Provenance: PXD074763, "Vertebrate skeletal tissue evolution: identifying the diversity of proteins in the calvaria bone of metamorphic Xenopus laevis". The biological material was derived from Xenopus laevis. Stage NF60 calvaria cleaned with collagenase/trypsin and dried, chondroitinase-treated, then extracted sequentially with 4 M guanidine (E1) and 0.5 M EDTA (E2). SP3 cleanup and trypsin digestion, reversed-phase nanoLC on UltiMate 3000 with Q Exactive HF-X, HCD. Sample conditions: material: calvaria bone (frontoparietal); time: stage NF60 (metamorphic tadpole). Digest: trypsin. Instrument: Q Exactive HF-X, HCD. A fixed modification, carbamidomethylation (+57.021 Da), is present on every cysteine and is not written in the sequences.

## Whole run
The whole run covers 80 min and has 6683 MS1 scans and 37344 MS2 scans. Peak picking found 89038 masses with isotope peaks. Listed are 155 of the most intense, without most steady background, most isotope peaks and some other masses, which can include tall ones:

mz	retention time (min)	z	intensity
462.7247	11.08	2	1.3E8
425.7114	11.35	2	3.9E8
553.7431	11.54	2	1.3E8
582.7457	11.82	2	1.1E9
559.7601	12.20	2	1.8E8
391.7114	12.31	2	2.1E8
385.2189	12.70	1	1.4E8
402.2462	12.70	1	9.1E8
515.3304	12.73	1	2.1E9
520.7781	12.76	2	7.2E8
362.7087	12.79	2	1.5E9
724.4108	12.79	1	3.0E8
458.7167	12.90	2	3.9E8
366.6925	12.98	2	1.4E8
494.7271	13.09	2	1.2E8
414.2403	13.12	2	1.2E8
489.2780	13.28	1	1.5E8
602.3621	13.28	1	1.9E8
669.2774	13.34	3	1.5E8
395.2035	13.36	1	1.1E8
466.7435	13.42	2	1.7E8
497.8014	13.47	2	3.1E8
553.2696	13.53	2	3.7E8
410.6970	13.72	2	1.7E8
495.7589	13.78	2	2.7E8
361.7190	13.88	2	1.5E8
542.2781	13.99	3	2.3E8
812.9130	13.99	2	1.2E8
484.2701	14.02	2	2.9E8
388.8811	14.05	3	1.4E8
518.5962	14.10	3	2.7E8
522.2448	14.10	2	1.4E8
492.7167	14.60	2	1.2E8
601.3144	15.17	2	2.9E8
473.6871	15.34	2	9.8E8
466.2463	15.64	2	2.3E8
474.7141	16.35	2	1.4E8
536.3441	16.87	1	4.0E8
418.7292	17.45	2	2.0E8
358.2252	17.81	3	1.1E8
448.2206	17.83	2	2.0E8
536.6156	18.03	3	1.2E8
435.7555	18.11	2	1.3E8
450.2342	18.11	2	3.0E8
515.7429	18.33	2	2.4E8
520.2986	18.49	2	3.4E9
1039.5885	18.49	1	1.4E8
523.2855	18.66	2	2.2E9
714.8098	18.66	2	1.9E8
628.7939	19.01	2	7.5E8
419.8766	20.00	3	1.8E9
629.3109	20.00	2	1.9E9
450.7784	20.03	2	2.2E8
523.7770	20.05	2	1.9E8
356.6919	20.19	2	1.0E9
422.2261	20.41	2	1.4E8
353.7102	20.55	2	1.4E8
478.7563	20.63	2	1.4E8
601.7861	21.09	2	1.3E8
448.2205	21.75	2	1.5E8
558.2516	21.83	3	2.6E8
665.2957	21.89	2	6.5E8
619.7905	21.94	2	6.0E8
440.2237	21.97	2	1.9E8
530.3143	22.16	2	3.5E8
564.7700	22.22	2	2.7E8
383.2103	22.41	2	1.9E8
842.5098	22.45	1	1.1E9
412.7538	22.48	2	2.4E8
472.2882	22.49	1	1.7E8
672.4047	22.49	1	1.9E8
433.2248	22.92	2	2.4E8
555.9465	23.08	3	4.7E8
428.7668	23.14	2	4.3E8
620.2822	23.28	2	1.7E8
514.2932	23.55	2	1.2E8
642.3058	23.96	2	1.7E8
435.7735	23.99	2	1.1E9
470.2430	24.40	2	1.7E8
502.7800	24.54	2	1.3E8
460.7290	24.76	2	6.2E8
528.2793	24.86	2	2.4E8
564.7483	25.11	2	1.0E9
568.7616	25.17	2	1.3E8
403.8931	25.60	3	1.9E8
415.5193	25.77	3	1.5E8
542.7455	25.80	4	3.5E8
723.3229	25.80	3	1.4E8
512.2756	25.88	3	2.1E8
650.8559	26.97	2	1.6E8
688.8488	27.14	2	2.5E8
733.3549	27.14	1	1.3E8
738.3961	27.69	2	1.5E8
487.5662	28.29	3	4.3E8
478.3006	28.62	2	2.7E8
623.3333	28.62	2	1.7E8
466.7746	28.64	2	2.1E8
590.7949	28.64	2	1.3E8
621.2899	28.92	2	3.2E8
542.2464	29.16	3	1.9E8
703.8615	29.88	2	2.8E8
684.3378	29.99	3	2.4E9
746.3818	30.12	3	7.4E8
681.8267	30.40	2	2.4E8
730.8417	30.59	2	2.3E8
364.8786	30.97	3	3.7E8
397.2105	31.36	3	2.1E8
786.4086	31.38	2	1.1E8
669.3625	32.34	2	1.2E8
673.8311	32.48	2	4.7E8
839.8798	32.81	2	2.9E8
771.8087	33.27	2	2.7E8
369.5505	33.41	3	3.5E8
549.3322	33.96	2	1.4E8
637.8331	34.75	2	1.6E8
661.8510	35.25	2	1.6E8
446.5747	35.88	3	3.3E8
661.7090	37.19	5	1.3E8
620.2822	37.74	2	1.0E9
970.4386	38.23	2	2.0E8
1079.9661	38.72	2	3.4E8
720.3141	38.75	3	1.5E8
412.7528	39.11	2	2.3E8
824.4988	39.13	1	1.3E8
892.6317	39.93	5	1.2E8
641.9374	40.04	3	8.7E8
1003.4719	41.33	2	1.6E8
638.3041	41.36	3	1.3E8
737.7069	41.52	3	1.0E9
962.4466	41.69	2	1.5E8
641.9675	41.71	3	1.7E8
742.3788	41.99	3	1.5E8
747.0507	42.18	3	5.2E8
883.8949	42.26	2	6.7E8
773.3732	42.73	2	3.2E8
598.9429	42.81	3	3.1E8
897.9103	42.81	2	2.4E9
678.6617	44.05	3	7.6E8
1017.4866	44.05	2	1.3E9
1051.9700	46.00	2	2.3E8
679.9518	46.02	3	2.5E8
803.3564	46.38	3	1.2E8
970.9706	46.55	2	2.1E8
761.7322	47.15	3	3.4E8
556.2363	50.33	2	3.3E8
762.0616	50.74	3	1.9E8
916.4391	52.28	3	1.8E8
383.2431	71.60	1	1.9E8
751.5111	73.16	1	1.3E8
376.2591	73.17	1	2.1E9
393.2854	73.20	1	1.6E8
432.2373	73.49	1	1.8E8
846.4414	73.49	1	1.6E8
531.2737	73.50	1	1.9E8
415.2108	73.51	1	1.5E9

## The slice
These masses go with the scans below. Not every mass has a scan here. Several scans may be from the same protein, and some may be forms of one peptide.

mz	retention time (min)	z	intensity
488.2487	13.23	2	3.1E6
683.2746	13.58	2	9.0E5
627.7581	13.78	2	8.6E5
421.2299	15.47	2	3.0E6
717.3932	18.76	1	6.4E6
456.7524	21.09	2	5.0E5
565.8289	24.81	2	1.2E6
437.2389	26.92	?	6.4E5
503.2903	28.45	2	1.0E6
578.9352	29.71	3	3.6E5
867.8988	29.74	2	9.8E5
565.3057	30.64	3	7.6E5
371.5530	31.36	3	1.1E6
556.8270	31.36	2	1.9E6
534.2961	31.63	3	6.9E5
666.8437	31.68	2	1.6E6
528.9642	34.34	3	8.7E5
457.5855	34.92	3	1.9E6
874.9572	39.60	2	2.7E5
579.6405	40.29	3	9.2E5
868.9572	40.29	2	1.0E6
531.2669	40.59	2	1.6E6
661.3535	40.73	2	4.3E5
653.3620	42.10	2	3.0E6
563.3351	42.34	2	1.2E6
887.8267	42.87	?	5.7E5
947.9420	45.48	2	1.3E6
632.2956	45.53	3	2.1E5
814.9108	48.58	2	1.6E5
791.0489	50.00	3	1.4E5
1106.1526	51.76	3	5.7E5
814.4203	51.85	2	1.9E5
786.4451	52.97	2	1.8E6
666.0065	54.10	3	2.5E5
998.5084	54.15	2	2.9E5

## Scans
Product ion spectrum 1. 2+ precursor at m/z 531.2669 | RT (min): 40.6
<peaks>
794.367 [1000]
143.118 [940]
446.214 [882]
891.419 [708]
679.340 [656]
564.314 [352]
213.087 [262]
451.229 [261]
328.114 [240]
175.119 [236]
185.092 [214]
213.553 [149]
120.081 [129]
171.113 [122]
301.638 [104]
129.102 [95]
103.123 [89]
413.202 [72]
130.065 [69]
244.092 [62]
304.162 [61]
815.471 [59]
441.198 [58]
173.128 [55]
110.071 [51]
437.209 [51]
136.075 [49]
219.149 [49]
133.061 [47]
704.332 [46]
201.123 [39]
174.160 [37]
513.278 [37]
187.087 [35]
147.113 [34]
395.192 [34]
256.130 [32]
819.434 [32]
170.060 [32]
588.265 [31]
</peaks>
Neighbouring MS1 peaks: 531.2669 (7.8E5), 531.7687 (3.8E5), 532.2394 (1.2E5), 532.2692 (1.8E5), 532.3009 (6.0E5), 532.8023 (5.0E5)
Peak annotations: 175.119 = y1, 304.162 = y2, 451.229 = y3, 564.314 = y4, 679.340 = y5, 794.367 = y6, 891.419 = y7, 446.214 = y7++, 171.113 = b2, 437.209 = y7-H2O++, 143.118 = a2, 185.092 = int. PD-CO, 213.087 = int. PD, 328.114 = int. PDD, 441.198 = int. IPDD, 588.265 = int. PDDLF, 120.081 = imm. F
Sequence: GIPDDLFER - 99%

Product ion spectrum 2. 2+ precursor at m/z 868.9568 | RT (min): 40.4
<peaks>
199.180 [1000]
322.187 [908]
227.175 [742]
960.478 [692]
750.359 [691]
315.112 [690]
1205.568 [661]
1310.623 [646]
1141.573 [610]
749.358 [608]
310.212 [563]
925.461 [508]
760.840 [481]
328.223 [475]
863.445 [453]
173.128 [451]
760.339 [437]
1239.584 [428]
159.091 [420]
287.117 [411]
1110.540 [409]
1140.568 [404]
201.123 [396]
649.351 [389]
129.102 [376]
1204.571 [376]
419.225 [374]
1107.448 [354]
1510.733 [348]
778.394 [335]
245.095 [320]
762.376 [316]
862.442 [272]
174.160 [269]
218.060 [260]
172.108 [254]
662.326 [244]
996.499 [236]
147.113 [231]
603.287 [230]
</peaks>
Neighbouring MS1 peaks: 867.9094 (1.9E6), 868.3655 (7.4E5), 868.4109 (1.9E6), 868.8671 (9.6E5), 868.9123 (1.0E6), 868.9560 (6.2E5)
Peak annotations: 147.113 = y1, 649.351 = y6, 778.394 = y7, 925.461 = y8, 996.499 = y9, 1110.540 = y10, 1239.584 = y11, 1310.623 = y12, 1510.733 = y14, 227.175 = b2, 328.223 = b3, 129.102 = y1-H2O, 310.212 = b3-H2O, 199.180 = a2
Sequence: IITVAENAFESTSNIK - 99%
Further peaks fit a co-eluting peptide: GCPGCPM[+15.9949]PTPLDDFR (2+), giving 218.060 = b2, 315.112 = b3, 322.187 = y2, 762.376 = y6, 960.478 = y8, 1204.571 = y10

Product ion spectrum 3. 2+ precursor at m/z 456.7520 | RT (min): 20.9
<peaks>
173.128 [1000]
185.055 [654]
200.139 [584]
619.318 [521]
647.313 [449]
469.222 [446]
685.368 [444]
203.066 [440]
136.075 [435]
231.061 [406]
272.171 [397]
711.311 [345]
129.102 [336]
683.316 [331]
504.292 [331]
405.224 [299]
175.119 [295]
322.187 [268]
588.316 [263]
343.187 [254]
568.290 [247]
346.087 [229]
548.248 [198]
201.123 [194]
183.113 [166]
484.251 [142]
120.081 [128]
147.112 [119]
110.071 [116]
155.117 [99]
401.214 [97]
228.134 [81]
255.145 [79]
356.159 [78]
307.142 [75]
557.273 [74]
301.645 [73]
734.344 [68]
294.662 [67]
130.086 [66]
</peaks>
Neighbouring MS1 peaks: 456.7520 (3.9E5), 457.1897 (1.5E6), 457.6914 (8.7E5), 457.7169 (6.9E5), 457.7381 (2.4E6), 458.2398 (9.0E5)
Peak annotations: 147.112 = y1, 307.142 = y2, 588.316 = y5, 294.662 = y5++, 685.368 = y6, 343.187 = y6++, 228.134 = b2, 129.102 = y1-H2O, 130.086 = y1-NH3, 200.139 = a2
Sequence: NLPPALCK - 95%

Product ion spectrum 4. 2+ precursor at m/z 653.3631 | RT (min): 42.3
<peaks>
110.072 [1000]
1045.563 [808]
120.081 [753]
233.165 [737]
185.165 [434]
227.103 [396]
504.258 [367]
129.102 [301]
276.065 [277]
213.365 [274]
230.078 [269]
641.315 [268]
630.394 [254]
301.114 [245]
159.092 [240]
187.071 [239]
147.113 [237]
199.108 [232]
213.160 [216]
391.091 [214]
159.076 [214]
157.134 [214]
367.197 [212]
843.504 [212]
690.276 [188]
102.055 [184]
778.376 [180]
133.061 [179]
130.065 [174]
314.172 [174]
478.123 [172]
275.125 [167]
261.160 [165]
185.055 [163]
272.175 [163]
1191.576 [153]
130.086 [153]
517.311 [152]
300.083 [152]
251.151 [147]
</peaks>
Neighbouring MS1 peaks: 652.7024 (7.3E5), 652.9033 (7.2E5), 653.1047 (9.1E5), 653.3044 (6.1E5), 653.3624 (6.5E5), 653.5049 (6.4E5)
Peak annotations: 517.311 = y4, 630.394 = y5, 843.504 = y7, 1045.563 = y9, 261.160 = b2, 233.165 = a2, 120.081 = imm. F
Sequence: FISDNVLTQIR - 70%

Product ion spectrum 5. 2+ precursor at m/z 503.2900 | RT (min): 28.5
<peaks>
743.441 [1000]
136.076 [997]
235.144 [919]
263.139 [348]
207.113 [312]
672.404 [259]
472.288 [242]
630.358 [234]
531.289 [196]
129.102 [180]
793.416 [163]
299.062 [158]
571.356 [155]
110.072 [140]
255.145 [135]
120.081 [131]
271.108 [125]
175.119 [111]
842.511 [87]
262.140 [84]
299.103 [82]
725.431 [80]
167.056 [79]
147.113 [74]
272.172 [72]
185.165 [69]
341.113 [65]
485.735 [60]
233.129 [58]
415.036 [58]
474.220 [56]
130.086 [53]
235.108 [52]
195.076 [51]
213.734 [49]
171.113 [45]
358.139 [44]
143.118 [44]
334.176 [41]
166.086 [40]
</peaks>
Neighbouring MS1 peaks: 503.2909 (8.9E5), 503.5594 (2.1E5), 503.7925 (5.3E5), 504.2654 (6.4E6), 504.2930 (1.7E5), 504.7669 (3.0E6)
Peak annotations: 175.119 = y1, 472.288 = y4, 672.404 = y6, 743.441 = y7, 842.511 = y8, 263.139 = b2, 334.176 = b3, 725.431 = y7-H2O, 235.144 = a2, 143.118 = int. VA-CO, 171.113 = int. VA, 136.076 = imm. Y
Sequence: YVAISSPLR - 95%

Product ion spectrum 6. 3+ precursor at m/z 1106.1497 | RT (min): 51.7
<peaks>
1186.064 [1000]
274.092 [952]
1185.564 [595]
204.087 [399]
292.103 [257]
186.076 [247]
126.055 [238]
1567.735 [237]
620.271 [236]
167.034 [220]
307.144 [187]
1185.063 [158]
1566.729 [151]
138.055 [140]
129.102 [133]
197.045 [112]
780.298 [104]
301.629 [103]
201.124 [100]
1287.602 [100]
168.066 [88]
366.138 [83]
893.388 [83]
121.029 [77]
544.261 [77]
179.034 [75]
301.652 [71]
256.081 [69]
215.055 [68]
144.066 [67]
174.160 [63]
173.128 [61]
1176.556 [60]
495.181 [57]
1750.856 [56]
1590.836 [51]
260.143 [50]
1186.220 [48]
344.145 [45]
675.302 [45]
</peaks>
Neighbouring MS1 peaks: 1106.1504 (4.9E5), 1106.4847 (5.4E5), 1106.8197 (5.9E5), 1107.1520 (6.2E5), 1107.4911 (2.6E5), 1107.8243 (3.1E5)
Peak annotations: 307.144 = y2, 620.271 = y5, 780.298 = y6, 893.388 = y7, 1566.729 = y13, 201.124 = b2, 544.261 = b5, 675.302 = b6, 129.102 = y1-H2O, 173.128 = a2, 138.055 = ox HexNAc fragment, 144.066 = ox HexNAc fragment, 168.066 = ox HexNAc-2H2O, 186.076 = ox HexNAc-H2O, 204.087 = ox HexNAc, 274.092 = ox NeuAc-H2O, 292.103 = ox NeuAc, 366.138 = ox HexHexNAc, 1185.063 = Y0++, 260.143 = int. MK, 344.145 = int. VDE, 1567.735 = y13 13C
Sequence: SLVDEMKPTFQTVLCPTDCK with O-linked sugar of composition HexNAc1Hex1NeuAc2 (+947.323 Da); the site is not settled - 90%

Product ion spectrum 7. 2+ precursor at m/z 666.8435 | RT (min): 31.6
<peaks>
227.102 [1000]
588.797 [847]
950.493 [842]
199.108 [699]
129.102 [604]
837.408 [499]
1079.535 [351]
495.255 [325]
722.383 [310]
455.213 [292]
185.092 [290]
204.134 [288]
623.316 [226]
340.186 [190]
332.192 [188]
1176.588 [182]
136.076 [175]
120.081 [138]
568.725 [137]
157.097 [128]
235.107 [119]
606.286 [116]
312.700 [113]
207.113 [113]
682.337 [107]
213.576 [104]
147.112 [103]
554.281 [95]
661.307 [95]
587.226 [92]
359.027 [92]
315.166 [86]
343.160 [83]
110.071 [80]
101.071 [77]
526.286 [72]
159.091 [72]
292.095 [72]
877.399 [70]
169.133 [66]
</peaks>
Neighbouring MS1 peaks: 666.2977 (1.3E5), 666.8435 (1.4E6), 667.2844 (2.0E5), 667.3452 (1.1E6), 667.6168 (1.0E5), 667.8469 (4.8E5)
Peak annotations: 147.112 = y1, 204.134 = y2, 332.192 = y3, 495.255 = y4, 623.316 = y5, 722.383 = y6, 837.408 = y7, 950.493 = y8, 1079.535 = y9, 1176.588 = y10, 588.797 = y10++, 157.097 = b2, 315.166 = y3-NH3, 606.286 = y5-NH3, 129.102 = a2, 199.108 = int. PE-CO, 227.102 = int. PE, 340.186 = int. PEL, 343.160 = int. DVQ, 455.213 = int. PELD, 554.281 = int. PELDV, 682.337 = int. PELDVQ, 101.071 = imm. Q, 136.076 = imm. Y
Sequence: GVPELDVQYQGK - 99%

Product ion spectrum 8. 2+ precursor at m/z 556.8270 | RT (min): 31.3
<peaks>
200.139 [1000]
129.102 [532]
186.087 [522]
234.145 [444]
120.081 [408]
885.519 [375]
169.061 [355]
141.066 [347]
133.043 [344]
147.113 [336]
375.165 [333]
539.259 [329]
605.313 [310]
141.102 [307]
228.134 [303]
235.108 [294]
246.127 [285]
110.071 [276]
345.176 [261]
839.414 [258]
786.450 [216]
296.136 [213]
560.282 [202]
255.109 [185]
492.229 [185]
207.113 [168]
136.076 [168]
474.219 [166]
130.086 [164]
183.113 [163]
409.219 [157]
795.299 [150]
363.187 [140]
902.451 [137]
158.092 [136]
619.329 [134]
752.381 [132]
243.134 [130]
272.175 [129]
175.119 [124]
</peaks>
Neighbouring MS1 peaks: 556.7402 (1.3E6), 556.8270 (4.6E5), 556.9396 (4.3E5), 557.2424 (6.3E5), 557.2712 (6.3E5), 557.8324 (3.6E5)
Peak annotations: 147.113 = y1, 560.282 = y4, 786.450 = y6, 885.519 = y7, 228.134 = b2, 129.102 = y1-H2O, 130.086 = y1-NH3, 200.139 = a2, 110.071 = imm. H, 120.081 = imm. F
Sequence: NIVILHFEK - 98%

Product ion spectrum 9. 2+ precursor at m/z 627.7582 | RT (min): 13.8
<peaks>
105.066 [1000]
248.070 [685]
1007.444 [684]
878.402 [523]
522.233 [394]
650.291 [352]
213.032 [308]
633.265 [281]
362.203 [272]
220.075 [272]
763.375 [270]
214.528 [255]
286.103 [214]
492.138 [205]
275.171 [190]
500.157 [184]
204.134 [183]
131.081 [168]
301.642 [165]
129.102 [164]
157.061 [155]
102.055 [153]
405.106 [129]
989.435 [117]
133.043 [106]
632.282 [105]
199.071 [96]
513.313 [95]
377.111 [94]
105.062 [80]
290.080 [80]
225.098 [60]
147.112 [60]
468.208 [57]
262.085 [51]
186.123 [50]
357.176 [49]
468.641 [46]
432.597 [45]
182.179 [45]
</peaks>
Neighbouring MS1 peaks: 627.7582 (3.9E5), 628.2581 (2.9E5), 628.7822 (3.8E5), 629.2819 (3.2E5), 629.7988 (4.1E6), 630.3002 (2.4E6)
Peak annotations: 147.112 = y1, 204.134 = y2, 275.171 = y3, 362.203 = y4, 522.233 = y5, 650.291 = y6, 763.375 = y7, 878.402 = y8, 1007.444 = y9, 248.070 = b2, 377.111 = b3, 492.138 = b4, 129.102 = y1-H2O, 186.123 = y2-H2O, 632.282 = y6-H2O, 633.265 = y6-NH3, 989.435 = y9-H2O, 220.075 = a2, 262.085 = int. CE-CO, 290.080 = int. CE, 357.176 = int. DIQ, 405.106 = int. CED, 102.055 = imm. E, 133.043 = imm. C(cam)
Sequence: SCEDIQCSAGK - 99%

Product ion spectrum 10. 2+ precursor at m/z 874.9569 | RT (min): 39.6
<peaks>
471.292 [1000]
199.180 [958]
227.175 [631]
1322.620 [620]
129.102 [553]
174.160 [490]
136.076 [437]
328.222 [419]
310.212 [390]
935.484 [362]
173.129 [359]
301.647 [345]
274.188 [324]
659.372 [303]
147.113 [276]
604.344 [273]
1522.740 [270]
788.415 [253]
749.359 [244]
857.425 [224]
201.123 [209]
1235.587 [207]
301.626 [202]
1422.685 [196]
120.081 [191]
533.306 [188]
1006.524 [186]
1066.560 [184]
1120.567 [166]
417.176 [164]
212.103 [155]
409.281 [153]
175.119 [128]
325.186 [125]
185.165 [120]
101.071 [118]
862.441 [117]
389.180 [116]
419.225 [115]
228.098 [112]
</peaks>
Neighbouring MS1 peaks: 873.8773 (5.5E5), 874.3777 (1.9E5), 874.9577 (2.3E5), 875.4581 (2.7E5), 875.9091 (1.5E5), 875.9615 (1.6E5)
Peak annotations: 147.113 = y1, 471.292 = y4, 659.372 = y6, 788.415 = y7, 935.484 = y8, 1006.524 = y9, 1120.567 = y10, 1235.587 = y11, 1322.620 = y12, 1522.740 = y14, 227.175 = b2, 328.222 = b3, 129.102 = y1-H2O, 310.212 = b3-H2O, 409.281 = b4-H2O, 199.180 = a2, 173.129 = int. TV-CO, 201.123 = int. TV, 212.103 = int. PN, 325.186 = int. PNI, 120.081 = imm. F
Sequence: IITVSDNAFESTPNIK - 99%

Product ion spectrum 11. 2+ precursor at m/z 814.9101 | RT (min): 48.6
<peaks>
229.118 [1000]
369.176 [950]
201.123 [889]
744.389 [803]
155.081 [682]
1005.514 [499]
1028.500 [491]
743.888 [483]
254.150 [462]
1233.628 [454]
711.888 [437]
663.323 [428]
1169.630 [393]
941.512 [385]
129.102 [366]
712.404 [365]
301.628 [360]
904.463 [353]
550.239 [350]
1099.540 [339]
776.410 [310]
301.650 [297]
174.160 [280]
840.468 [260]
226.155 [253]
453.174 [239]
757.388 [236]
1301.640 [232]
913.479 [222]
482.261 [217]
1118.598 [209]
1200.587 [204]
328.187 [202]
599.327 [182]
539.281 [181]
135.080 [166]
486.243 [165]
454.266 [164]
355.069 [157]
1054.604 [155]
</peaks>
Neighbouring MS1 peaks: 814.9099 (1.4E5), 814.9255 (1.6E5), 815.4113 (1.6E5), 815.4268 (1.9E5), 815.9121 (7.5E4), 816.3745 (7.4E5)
Peak annotations: 539.281 = y5, 757.388 = y7, 913.479 = y9, 1028.500 = y10, 1099.540 = y11, 1200.587 = y12, 1301.640 = y13, 229.118 = b2, 328.187 = b3, 129.102 = y1-H2O, 201.123 = a2
Sequence: DIVTTAN[+0.9840]GVFASSAFK - 99%

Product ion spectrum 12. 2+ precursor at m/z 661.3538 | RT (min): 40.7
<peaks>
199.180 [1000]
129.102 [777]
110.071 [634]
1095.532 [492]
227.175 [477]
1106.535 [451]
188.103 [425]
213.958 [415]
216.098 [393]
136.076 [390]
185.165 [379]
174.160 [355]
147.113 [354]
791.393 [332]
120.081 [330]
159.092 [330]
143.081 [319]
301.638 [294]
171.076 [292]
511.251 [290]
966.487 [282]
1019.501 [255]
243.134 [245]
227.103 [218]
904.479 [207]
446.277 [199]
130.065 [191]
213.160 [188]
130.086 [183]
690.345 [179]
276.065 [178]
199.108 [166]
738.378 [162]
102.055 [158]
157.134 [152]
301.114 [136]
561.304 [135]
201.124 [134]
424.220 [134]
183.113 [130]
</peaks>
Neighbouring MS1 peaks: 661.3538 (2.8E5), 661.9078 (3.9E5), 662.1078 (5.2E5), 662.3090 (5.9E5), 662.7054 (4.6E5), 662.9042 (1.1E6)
Peak annotations: 147.113 = y1, 424.220 = y3, 511.251 = y4, 738.378 = y6, 966.487 = y8, 1095.532 = y9, 227.175 = b2, 129.102 = y1-H2O, 130.086 = y1-NH3, 199.180 = a2, 102.055 = imm. E, 136.076 = imm. Y
Sequence: LLEDLNLSYNK - 99%

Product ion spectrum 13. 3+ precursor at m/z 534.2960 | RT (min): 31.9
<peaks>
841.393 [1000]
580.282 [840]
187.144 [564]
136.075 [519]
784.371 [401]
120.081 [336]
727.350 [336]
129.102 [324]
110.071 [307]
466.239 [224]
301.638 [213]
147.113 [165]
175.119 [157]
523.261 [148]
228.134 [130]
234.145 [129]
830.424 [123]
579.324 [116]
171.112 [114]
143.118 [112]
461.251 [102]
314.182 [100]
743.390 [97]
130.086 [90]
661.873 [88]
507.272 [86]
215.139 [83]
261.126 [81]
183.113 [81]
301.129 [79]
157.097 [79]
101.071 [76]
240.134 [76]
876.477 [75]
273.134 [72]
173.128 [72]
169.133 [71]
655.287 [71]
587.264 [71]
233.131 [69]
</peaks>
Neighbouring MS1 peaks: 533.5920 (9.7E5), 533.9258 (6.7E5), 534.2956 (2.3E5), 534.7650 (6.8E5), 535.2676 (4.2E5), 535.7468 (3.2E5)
Peak annotations: 147.113 = y1, 234.145 = y2, 876.477 = y8, 507.272 = y9++, 215.139 = b2, 129.102 = y1-H2O, 130.086 = y1-NH3, 187.144 = a2, 101.071 = imm. Q, 110.071 = imm. H
Sequence: TLM[+15.9949]LLHNQISSISK - 90%

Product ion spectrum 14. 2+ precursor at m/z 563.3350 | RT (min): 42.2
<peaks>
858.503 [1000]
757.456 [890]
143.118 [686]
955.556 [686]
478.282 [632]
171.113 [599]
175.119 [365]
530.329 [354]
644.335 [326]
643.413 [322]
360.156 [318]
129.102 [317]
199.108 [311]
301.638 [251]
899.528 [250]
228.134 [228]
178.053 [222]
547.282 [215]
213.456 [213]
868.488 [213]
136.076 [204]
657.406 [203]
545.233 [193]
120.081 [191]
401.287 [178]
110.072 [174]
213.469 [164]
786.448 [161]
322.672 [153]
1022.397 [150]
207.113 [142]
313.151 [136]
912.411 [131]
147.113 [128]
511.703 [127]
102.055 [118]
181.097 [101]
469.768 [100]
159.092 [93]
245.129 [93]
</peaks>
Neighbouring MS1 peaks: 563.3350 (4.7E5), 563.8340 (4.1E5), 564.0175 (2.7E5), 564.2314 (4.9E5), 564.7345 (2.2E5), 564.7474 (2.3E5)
Peak annotations: 175.119 = y1, 401.287 = y3, 530.329 = y4, 643.413 = y5, 757.456 = y6, 858.503 = y7, 955.556 = y8, 478.282 = y8++, 171.113 = b2, 469.768 = y8-NH3++, 143.118 = a2, 181.097 = int. PT-H2O, 199.108 = int. PT, 228.134 = int. NL, 313.151 = int. PTN, 102.055 = imm. E
Sequence: GLPTNLEILR - 99%

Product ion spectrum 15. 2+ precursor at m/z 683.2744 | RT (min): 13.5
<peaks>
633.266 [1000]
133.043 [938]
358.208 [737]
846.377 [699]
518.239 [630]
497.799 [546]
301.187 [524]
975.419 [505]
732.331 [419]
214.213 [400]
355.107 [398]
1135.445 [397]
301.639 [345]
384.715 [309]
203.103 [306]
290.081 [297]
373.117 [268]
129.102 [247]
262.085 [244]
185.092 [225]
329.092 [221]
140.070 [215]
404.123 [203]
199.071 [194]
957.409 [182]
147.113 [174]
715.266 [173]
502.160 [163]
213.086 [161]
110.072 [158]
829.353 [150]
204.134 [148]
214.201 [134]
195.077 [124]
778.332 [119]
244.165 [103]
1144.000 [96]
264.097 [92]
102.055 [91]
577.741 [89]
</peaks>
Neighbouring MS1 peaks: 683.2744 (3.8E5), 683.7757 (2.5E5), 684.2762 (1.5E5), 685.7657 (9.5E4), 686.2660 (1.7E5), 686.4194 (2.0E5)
Peak annotations: 147.113 = y1, 204.134 = y2, 301.187 = y3, 358.208 = y4, 518.239 = y5, 633.266 = y6, 732.331 = y7, 846.377 = y8, 975.419 = y9, 1135.445 = y10, 129.102 = y1-H2O, 829.353 = y8-NH3, 957.409 = y9-H2O, 213.086 = b2-H2O, 373.117 = b3-H2O, 502.160 = b4-H2O, 715.266 = b6-H2O, 102.055 = a1, 203.103 = a2, 262.085 = int. TC, 290.081 = int. CE, 404.123 = int. CEN, 133.043 = imm. C(cam)
Sequence: ETCENVDCGPGK - 99%

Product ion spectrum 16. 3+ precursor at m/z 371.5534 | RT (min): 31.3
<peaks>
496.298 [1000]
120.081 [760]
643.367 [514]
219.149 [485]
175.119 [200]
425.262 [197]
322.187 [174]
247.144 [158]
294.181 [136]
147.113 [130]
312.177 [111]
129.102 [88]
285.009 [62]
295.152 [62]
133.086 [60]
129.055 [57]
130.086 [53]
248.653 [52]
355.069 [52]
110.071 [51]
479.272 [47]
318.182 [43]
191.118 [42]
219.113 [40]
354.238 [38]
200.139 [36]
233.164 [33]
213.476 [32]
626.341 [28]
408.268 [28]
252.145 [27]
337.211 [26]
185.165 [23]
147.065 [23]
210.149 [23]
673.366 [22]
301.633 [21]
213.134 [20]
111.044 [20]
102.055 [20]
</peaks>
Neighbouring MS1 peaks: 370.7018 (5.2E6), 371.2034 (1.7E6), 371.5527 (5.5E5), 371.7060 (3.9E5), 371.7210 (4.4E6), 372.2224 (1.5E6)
Peak annotations: 147.113 = y1, 673.366 = y5, 129.102 = y1-H2O, 130.086 = y1-NH3, 337.211 = b6-NH3++, 200.139 = a2, 102.055 = imm. E, 110.071 = imm. H, 120.081 = imm. F
Sequence: NIVILHFEK - 85%

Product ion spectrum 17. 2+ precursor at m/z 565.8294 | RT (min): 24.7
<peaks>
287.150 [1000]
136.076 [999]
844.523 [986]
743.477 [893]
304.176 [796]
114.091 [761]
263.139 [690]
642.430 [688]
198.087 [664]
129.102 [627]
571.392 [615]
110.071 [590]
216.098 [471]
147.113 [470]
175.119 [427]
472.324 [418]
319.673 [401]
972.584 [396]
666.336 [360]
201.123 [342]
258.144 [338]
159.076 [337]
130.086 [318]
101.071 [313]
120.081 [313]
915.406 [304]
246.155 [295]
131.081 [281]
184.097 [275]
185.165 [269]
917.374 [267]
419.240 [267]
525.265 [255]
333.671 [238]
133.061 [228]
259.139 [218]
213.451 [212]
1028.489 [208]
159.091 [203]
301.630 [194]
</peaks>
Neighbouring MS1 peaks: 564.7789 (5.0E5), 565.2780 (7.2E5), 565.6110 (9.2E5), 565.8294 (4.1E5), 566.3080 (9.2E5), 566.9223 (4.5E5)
Peak annotations: 175.119 = y1, 246.155 = y2, 472.324 = y4, 571.392 = y5, 642.430 = y6, 743.477 = y7, 844.523 = y8, 972.584 = y10, 159.076 = b2, 216.098 = b3, 198.087 = b3-H2O, 131.081 = a2
Sequence: ASGATTAVLIAR - 99%

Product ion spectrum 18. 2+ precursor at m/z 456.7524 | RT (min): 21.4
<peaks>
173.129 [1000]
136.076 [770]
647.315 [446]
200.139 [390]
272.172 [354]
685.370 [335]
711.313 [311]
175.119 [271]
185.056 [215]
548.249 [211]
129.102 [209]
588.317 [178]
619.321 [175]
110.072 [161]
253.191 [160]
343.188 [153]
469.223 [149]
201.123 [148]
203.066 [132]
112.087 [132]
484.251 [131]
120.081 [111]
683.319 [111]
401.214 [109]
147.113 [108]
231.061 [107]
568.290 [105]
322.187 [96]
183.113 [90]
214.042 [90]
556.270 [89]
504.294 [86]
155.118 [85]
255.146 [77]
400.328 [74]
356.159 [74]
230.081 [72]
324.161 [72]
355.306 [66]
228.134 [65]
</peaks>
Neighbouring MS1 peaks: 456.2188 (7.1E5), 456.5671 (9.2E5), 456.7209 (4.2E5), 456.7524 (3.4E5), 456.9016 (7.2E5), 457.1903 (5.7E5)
The same precursor as scan 3. Recurring here: scan 3's b2, y1, y5, y6 and y6++.
Peak annotations: 147.113 = y1, 588.317 = y5, 685.370 = y6, 343.188 = y6++, 228.134 = b2, 129.102 = y1-H2O, 200.139 = a2
Sequence: NLPPALCK - 90%

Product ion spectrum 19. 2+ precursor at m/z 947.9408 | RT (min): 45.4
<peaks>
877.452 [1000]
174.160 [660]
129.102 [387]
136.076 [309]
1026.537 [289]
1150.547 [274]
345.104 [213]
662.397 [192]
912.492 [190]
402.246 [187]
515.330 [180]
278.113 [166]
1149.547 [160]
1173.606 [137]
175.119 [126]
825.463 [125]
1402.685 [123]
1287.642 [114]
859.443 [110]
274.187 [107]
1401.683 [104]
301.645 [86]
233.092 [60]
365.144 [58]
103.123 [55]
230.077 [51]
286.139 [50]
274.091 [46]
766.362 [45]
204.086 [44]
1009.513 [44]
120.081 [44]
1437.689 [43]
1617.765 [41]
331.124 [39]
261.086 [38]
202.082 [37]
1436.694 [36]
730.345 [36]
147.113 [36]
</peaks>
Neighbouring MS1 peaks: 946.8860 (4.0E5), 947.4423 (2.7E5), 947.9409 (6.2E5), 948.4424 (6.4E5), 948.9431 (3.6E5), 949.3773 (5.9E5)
Peak annotations: 147.113 = y1, 1149.547 = y10, 1436.694 = y13, 230.077 = b2, 345.104 = b3, 129.102 = y1-H2O, 202.082 = a2, 1150.547 = y10 13C, 1437.689 = y13 13C
Sequence: DNDISSIPQDSLTEMTK at M+1 - 65%

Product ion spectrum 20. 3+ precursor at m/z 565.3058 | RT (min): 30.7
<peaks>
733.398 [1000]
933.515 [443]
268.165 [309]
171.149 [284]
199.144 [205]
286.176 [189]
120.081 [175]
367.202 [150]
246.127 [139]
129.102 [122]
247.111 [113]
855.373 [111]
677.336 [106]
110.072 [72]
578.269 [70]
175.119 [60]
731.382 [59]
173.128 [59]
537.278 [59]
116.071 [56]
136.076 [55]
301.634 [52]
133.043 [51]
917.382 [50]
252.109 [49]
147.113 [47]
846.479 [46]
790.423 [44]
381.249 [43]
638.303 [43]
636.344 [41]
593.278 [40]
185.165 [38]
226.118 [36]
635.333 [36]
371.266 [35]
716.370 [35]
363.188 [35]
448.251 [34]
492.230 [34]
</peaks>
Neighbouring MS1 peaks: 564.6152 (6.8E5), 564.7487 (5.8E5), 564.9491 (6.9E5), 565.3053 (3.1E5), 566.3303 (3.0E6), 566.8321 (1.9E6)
Peak annotations: 116.071 = y1, 252.109 = b2, 578.269 = b6, 677.336 = b7, 790.423 = b8, 110.072 = imm. H, 120.081 = imm. F
Sequence: HNPTGAVLFTGQINKP - 70%
Further peaks fit a co-eluting peptide: CLDFTETDK (2+), giving 147.113 = y1, 363.188 = y3, 492.230 = y4, 593.278 = y5, 855.373 = y7

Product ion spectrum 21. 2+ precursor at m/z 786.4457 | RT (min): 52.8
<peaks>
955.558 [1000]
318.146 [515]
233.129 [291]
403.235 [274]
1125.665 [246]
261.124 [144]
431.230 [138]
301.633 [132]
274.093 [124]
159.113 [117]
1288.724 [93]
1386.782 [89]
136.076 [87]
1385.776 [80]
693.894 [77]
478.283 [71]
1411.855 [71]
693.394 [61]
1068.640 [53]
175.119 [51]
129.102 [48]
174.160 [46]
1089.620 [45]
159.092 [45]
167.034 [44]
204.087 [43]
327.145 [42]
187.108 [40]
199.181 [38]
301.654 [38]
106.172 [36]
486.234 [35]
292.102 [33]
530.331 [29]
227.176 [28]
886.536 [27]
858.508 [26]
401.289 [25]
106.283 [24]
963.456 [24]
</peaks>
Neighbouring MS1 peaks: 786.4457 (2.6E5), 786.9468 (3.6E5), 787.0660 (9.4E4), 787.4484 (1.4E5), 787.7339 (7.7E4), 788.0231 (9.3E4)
Relative to scan 14, the neutral mass is about 446.22 Da heavier. Recurring here: scan 14's y1, y3, y4, y7, y8 and y8++.
Peak annotations: 175.119 = y1, 401.289 = y3, 530.331 = y4, 858.508 = y7, 955.558 = y8, 478.283 = y8++, 1068.640 = y9, 1125.665 = y10, 1288.724 = y11, 1385.776 = y12, 693.394 = y12++, 187.108 = b2, 486.234 = b5-H2O, 159.113 = a2, 199.181 = int. IL-CO, 227.176 = int. IL, 233.129 = int. PY-CO, 261.124 = int. PY, 318.146 = int. PYG, 431.230 = int. PYGL, 136.076 = imm. Y, 693.894 = y12++ 13C, 1386.782 = y12 13C
Sequence: SVPYGLPTNLEILR - 99%

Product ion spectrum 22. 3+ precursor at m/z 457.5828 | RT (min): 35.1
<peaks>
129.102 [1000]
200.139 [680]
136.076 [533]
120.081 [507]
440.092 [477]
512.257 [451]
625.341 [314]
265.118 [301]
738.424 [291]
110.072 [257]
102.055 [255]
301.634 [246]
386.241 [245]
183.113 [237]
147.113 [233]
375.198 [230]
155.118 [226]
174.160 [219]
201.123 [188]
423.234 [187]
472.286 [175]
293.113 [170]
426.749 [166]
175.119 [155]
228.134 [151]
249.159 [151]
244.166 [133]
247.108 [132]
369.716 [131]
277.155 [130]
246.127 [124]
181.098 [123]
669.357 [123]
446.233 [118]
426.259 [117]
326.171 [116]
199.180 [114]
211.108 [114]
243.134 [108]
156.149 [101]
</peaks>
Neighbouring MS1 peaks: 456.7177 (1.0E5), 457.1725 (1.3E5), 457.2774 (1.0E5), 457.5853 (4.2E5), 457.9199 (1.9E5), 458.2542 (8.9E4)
Peak annotations: 147.113 = y1, 375.198 = y3, 512.257 = y4, 625.341 = y5, 738.424 = y6, 369.716 = y6++, 426.259 = y7++, 228.134 = b2, 129.102 = y1-H2O, 211.108 = b2-NH3, 200.139 = a2, 102.055 = imm. E, 110.072 = imm. H, 136.076 = imm. Y
Sequence: NLEYLLLHNNK - 90%

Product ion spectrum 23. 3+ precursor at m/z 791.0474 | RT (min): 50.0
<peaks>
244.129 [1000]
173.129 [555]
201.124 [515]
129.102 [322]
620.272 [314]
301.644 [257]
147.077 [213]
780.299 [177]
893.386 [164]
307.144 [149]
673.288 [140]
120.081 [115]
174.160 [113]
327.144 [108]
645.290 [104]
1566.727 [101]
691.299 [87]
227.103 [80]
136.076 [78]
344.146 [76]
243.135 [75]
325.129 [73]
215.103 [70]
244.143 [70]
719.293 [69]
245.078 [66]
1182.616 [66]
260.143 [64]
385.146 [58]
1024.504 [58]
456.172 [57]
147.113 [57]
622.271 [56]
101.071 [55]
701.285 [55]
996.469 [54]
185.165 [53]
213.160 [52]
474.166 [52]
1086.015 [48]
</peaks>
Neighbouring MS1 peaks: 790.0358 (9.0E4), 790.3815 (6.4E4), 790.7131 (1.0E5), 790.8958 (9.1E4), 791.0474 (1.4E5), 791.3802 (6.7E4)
Peak annotations: 147.113 = y1, 307.144 = y2, 620.272 = y5, 780.299 = y6, 893.386 = y7, 1566.727 = y13, 201.124 = b2, 129.102 = y1-H2O, 173.129 = a2, 344.146 = int. VDE, 474.166 = int. CPTD, 101.071 = imm. Q, 120.081 = imm. F
Sequence: SLVDEMKPTFQTVLCPTDCK at M+2 - 90%

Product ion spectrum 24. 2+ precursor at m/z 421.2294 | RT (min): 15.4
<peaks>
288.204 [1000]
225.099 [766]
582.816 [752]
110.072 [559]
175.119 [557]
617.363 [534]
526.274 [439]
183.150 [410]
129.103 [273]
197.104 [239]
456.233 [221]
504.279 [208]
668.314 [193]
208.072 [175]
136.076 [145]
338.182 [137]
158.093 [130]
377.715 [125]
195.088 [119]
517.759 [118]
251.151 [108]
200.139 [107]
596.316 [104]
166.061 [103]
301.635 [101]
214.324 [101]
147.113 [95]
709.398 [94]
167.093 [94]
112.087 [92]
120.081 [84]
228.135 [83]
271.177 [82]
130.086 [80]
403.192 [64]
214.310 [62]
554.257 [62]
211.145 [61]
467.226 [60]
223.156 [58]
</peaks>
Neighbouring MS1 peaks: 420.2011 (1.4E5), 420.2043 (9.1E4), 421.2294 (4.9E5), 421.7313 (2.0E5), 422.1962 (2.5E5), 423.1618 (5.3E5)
Peak annotations: 175.119 = y1, 288.204 = y2, 504.279 = y4, 617.363 = y5, 377.715 = y6++, 225.099 = b2, 338.182 = b3, 554.257 = b5, 158.093 = y1-NH3, 271.177 = y2-NH3, 197.104 = a2, 223.156 = int. HL-CO, 251.151 = int. HL, 467.226 = int. HLTD, 110.072 = imm. H, 112.087 = imm. R-NH3
Sequence: SHLTDLR - 99%

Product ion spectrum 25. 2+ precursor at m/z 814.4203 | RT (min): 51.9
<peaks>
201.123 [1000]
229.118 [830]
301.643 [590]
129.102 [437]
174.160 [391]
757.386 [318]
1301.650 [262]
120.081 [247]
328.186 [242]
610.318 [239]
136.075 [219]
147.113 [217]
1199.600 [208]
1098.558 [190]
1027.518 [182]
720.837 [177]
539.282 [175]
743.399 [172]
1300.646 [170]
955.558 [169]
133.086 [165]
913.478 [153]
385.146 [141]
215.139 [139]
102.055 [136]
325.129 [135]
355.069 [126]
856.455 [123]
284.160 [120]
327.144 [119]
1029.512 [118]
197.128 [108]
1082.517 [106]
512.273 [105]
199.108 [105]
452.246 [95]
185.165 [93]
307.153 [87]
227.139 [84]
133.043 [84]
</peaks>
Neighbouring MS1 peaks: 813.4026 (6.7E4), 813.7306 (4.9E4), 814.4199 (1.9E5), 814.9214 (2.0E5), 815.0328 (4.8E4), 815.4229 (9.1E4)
Against scan 11, this peptide measures about 0.98 Da lighter. The peaks in common include that scan's b2, b3, y5, y7 and y9. Shifted by that mass: that scan's y10 to 1027.518, y11 to 1098.558, y12 to 1199.600, y13 to 1300.646.
Peak annotations: 147.113 = y1, 452.246 = y4, 539.282 = y5, 610.318 = y6, 757.386 = y7, 856.455 = y8, 913.478 = y9, 1027.518 = y10, 1098.558 = y11, 1199.600 = y12, 1300.646 = y13, 229.118 = b2, 328.186 = b3, 129.102 = y1-H2O, 512.273 = b5-H2O, 201.123 = a2, 120.081 = imm. F, 1301.650 = y13 13C
Sequence: DIVTTANGVFASSAFK - 99%

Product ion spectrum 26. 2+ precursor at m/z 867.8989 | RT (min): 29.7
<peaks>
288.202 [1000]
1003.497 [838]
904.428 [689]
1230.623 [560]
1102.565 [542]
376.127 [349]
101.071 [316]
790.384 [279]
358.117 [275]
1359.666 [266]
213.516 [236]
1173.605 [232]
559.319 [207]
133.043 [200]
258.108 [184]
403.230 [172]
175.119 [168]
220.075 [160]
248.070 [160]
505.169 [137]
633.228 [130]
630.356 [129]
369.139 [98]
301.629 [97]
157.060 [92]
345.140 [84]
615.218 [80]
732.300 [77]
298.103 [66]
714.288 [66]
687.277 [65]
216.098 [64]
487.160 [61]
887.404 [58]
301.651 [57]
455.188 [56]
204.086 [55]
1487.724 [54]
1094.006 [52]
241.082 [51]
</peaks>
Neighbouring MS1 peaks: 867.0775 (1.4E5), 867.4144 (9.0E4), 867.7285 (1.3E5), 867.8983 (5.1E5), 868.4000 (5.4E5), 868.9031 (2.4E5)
Peak annotations: 175.119 = y1, 288.202 = y2, 403.230 = y3, 559.319 = y5, 630.356 = y6, 790.384 = y7, 904.428 = y8, 1003.497 = y9, 1102.565 = y10, 1173.605 = y11, 1230.623 = y12, 1359.666 = y13, 1487.724 = y14, 248.070 = b2, 376.127 = b3, 505.169 = b4, 633.228 = b6, 732.300 = b7, 887.404 = y8-NH3, 358.117 = b3-H2O, 487.160 = b4-H2O, 615.218 = b6-H2O, 714.288 = b7-H2O, 133.043 = a1, 220.075 = a2, 216.098 = int. SQ, 258.108 = int. QE, 345.140 = int. SQE, 101.071 = imm. Q
Sequence: CSQEGAVVNCAGVDLR - 99%

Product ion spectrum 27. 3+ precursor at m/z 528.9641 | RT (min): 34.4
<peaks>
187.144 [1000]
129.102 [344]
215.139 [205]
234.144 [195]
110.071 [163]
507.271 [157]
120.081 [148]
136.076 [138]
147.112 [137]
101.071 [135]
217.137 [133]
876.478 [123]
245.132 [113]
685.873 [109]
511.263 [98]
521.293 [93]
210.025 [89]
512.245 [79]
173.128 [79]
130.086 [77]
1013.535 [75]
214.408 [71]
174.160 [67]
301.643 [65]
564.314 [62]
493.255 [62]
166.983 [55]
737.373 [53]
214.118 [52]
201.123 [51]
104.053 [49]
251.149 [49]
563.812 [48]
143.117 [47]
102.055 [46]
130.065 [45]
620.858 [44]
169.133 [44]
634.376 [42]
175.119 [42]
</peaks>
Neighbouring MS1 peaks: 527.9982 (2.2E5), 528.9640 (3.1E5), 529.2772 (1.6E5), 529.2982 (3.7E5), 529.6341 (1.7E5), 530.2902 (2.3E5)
Against scan 13, the neutral mass is about 16.00 Da lighter. Recurring here: scan 13's b2, y1, y2, y8 and y9++.
Peak annotations: 147.112 = y1, 234.144 = y2, 521.293 = y5, 634.376 = y6, 876.478 = y8, 1013.535 = y9, 507.271 = y9++, 563.812 = y10++, 685.873 = y12++, 215.139 = b2, 129.102 = y1-H2O, 130.086 = y1-NH3, 187.144 = a2, 173.128 = int. IS-CO, 201.123 = int. IS, 217.137 = int. LM-CO, 245.132 = int. LM, 251.149 = int. LH, 101.071 = imm. Q, 104.053 = imm. M, 110.071 = imm. H, 564.314 = y10++ 13C
Sequence: TLMLLHNQISSISK - 99%

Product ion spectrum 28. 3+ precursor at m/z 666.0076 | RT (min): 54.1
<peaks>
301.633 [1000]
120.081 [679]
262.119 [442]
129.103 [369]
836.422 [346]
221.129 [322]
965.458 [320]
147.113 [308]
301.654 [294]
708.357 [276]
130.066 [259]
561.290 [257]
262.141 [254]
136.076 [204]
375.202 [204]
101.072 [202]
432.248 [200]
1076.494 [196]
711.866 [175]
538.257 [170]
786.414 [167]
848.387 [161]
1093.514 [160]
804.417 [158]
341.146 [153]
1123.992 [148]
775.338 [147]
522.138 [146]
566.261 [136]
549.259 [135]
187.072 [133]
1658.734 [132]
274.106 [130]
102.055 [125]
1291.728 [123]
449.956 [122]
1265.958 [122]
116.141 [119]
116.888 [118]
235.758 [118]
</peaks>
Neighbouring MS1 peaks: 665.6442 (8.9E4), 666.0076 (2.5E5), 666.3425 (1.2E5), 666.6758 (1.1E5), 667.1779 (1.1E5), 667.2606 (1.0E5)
Peak annotations: 147.113 = y1, 262.141 = y2, 432.248 = y4, 561.290 = y5, 708.357 = y6, 836.422 = y8, 965.458 = y9, 1093.514 = y10, 262.119 = b2, 375.202 = b3, 804.417 = b8, 129.103 = y1-H2O, 1076.494 = y10-NH3, 538.257 = y10-H2O++, 786.414 = b8-H2O, 187.072 = int. EG, 101.072 = imm. Q, 102.055 = imm. E, 120.081 = imm. F
Sequence: FNLLTAGSVQEGAFEGLDK - 99%

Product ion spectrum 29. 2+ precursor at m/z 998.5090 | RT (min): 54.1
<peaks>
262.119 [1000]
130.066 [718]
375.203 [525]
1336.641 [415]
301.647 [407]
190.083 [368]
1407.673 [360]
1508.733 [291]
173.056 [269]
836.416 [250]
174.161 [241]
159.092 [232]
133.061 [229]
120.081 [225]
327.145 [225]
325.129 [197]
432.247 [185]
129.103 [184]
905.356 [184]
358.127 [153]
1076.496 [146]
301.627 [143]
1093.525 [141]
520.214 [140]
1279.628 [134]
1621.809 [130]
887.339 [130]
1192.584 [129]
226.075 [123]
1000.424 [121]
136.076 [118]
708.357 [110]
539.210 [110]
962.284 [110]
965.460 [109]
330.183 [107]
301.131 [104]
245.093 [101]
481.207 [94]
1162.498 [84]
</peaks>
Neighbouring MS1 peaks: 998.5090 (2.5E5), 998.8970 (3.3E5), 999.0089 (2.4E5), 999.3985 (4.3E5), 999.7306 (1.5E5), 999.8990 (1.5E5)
The same neutral mass as scan 28, in a different charge state and at about the same time. The peaks in common include that scan's b2, b3, y4, y6, y8, y9 and y10.
Peak annotations: 432.247 = y4, 708.357 = y6, 836.416 = y8, 965.460 = y9, 1093.525 = y10, 1192.584 = y11, 1279.628 = y12, 1336.641 = y13, 1407.673 = y14, 1508.733 = y15, 262.119 = b2, 375.203 = b3, 1621.809 = b16, 129.103 = y1-H2O, 1076.496 = y10-NH3, 245.093 = b2-NH3, 120.081 = imm. F
Sequence: FNLLTAGSVQEGAFEGLDK - 99%

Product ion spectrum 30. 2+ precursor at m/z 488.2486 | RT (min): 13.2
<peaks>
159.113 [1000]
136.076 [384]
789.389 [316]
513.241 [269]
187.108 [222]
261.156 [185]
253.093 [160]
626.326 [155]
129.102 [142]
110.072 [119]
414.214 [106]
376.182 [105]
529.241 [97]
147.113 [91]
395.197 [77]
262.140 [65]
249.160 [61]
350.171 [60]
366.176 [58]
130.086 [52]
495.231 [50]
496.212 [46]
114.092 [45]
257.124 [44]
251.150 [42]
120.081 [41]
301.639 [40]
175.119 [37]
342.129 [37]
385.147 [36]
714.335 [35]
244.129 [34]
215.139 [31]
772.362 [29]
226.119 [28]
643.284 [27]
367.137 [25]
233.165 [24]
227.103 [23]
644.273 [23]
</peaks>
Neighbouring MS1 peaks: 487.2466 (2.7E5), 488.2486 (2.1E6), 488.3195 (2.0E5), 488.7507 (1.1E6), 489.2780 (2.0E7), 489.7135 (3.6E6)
Peak annotations: 147.113 = y1, 261.156 = y2, 376.182 = y3, 513.241 = y4, 257.124 = y4++, 626.326 = y5, 789.389 = y6, 395.197 = y6++, 187.108 = b2, 350.171 = b3, 129.102 = y1-H2O, 130.086 = y1-NH3, 244.129 = y2-NH3, 495.231 = y4-H2O, 496.212 = y4-NH3, 772.362 = y6-NH3, 159.113 = a2, 251.150 = int. LH, 253.093 = int. HD, 366.176 = int. LHD, 367.137 = int. HDN, 414.214 = int. YLH, 529.241 = int. YLHD, 110.072 = imm. H, 136.076 = imm. Y
Sequence: SVYLHDNK - 99%

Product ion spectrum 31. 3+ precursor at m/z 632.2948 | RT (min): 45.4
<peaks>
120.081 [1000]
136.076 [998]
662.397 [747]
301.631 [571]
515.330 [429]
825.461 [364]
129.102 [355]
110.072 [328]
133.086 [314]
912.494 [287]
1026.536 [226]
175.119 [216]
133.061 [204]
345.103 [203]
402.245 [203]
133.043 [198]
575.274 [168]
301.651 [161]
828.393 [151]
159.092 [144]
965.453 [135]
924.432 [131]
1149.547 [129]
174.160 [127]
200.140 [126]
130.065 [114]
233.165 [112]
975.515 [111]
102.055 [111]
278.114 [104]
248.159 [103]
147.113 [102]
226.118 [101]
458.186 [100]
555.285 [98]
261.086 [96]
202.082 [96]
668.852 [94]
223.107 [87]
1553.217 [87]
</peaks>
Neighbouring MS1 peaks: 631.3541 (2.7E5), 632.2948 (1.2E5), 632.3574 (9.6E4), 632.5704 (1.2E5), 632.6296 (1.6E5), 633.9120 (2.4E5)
Peak annotations: 147.113 = y1, 248.159 = y2, 924.432 = y8, 1149.547 = y10, 575.274 = y10++, 345.103 = b3, 458.186 = b4, 129.102 = y1-H2O, 202.082 = a2, 102.055 = imm. E
Sequence: DNDISSIPQDSLTEMTK at M+1 - 85%

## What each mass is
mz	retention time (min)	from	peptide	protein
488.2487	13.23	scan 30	SVYLHDNK	LRRNT domain-containing protein (A0A974D0J6)
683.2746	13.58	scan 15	ETCENVDCGPGK	fst
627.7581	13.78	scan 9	SCEDIQCSAGK	fst
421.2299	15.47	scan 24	SHLTDLR	LRRNT domain-containing protein (A0A974D0J6)
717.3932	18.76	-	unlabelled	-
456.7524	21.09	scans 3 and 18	NLPPALCK	LRRNT domain-containing protein (A0A974D0J6)
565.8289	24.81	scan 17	ASGATTAVLIAR	serpine2.L
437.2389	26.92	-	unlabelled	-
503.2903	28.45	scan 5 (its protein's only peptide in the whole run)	YVAISSPLR	Olfactory receptor (A0A8J0U1T8) (rests on one peptide)
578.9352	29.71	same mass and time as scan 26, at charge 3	CSQEGAVVNCAGVDLR	LRRNT domain-containing protein (A0A974D0J6)
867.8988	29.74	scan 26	CSQEGAVVNCAGVDLR	LRRNT domain-containing protein (A0A974D0J6)
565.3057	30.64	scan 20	HNPTGAVLFTGQINKP (uncertain)	serpine2.L, if the peptide is right
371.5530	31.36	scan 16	NIVILHFEK	LRRNT domain-containing protein (A0A974D0J6)
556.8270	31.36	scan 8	NIVILHFEK	LRRNT domain-containing protein (A0A974D0J6)
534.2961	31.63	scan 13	TLM[+15.9949]LLHNQISSISK	LRRNT domain-containing protein (A0A974D0J6)
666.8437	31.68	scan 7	GVPELDVQYQGK	fst
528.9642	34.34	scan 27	TLMLLHNQISSISK	LRRNT domain-containing protein (A0A974D0J6)
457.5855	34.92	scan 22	NLEYLLLHNNK	LRRNT domain-containing protein (A0A974D0J6)
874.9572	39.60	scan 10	IITVSDNAFESTPNIK	a variant or close relative of LRRNT domain-containing protein (A0A974D0J6)
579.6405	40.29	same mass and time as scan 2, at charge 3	IITVAENAFESTSNIK	LRRNT domain-containing protein (A0A974D0J6)
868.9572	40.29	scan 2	IITVAENAFESTSNIK	LRRNT domain-containing protein (A0A974D0J6)
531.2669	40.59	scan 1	GIPDDLFER	LRRNT domain-containing protein (A0A974D0J6)
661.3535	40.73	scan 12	LLEDLNLSYNK	LRRNT domain-containing protein (A0A974D0J6)
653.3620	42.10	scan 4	FISDNVLTQIR (uncertain)	LRRNT domain-containing protein (A0A974D0J6), if the peptide is right
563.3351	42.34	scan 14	GLPTNLEILR	LRRNT domain-containing protein (A0A974D0J6)
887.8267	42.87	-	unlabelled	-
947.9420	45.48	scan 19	DNDISSIPQDSLTEMTK at M+1 (uncertain)	LRRNT domain-containing protein (A0A974D0J6), if the peptide is right
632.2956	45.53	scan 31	DNDISSIPQDSLTEMTK at M+1	LRRNT domain-containing protein (A0A974D0J6)
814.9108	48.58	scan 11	DIVTTAN[+0.9840]GVFASSAFK	serpine2.L
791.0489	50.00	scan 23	SLVDEMKPTFQTVLCPTDCK at M+2	LRRNT domain-containing protein (A0A974D0J6)
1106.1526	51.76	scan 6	SLVDEMKPTFQTVLCPTDCK, carrying O-linked sugar of composition HexNAc1Hex1NeuAc2 (+947.323 Da) at an undetermined site	LRRNT domain-containing protein (A0A974D0J6)
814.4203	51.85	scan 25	DIVTTANGVFASSAFK	serpine2.L
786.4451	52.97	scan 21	SVPYGLPTNLEILR	LRRNT domain-containing protein (A0A974D0J6)
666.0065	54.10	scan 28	FNLLTAGSVQEGAFEGLDK	LRRNT domain-containing protein (A0A974D0J6)
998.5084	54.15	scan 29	FNLLTAGSVQEGAFEGLDK	LRRNT domain-containing protein (A0A974D0J6)

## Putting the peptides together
- Scans 1, 2, 3, 6, 8, 10, 12, 13, 14, 16, 18, 21, 22, 23, 24, 26, 27, 28, 29, 30 and 31: 16 peptides of LRRNT domain-containing protein (XELAEV_18025287mg, A0A974D0J6) or of its close relatives. Scans 4 and 19 may belong here too.
- Scans 7, 9 and 15: 3 peptides of Follistatin (fst, P31515). These scans cover residues 93-104, 152-163 and 244-254 of its 341 residues.
- Scans 11, 17 and 25: 2 peptides of Protease nexin-1 (serpine2.L, Q0P032). These scans cover residues 105-120 and 351-362 of its 395 residues. Scan 20 may belong here too.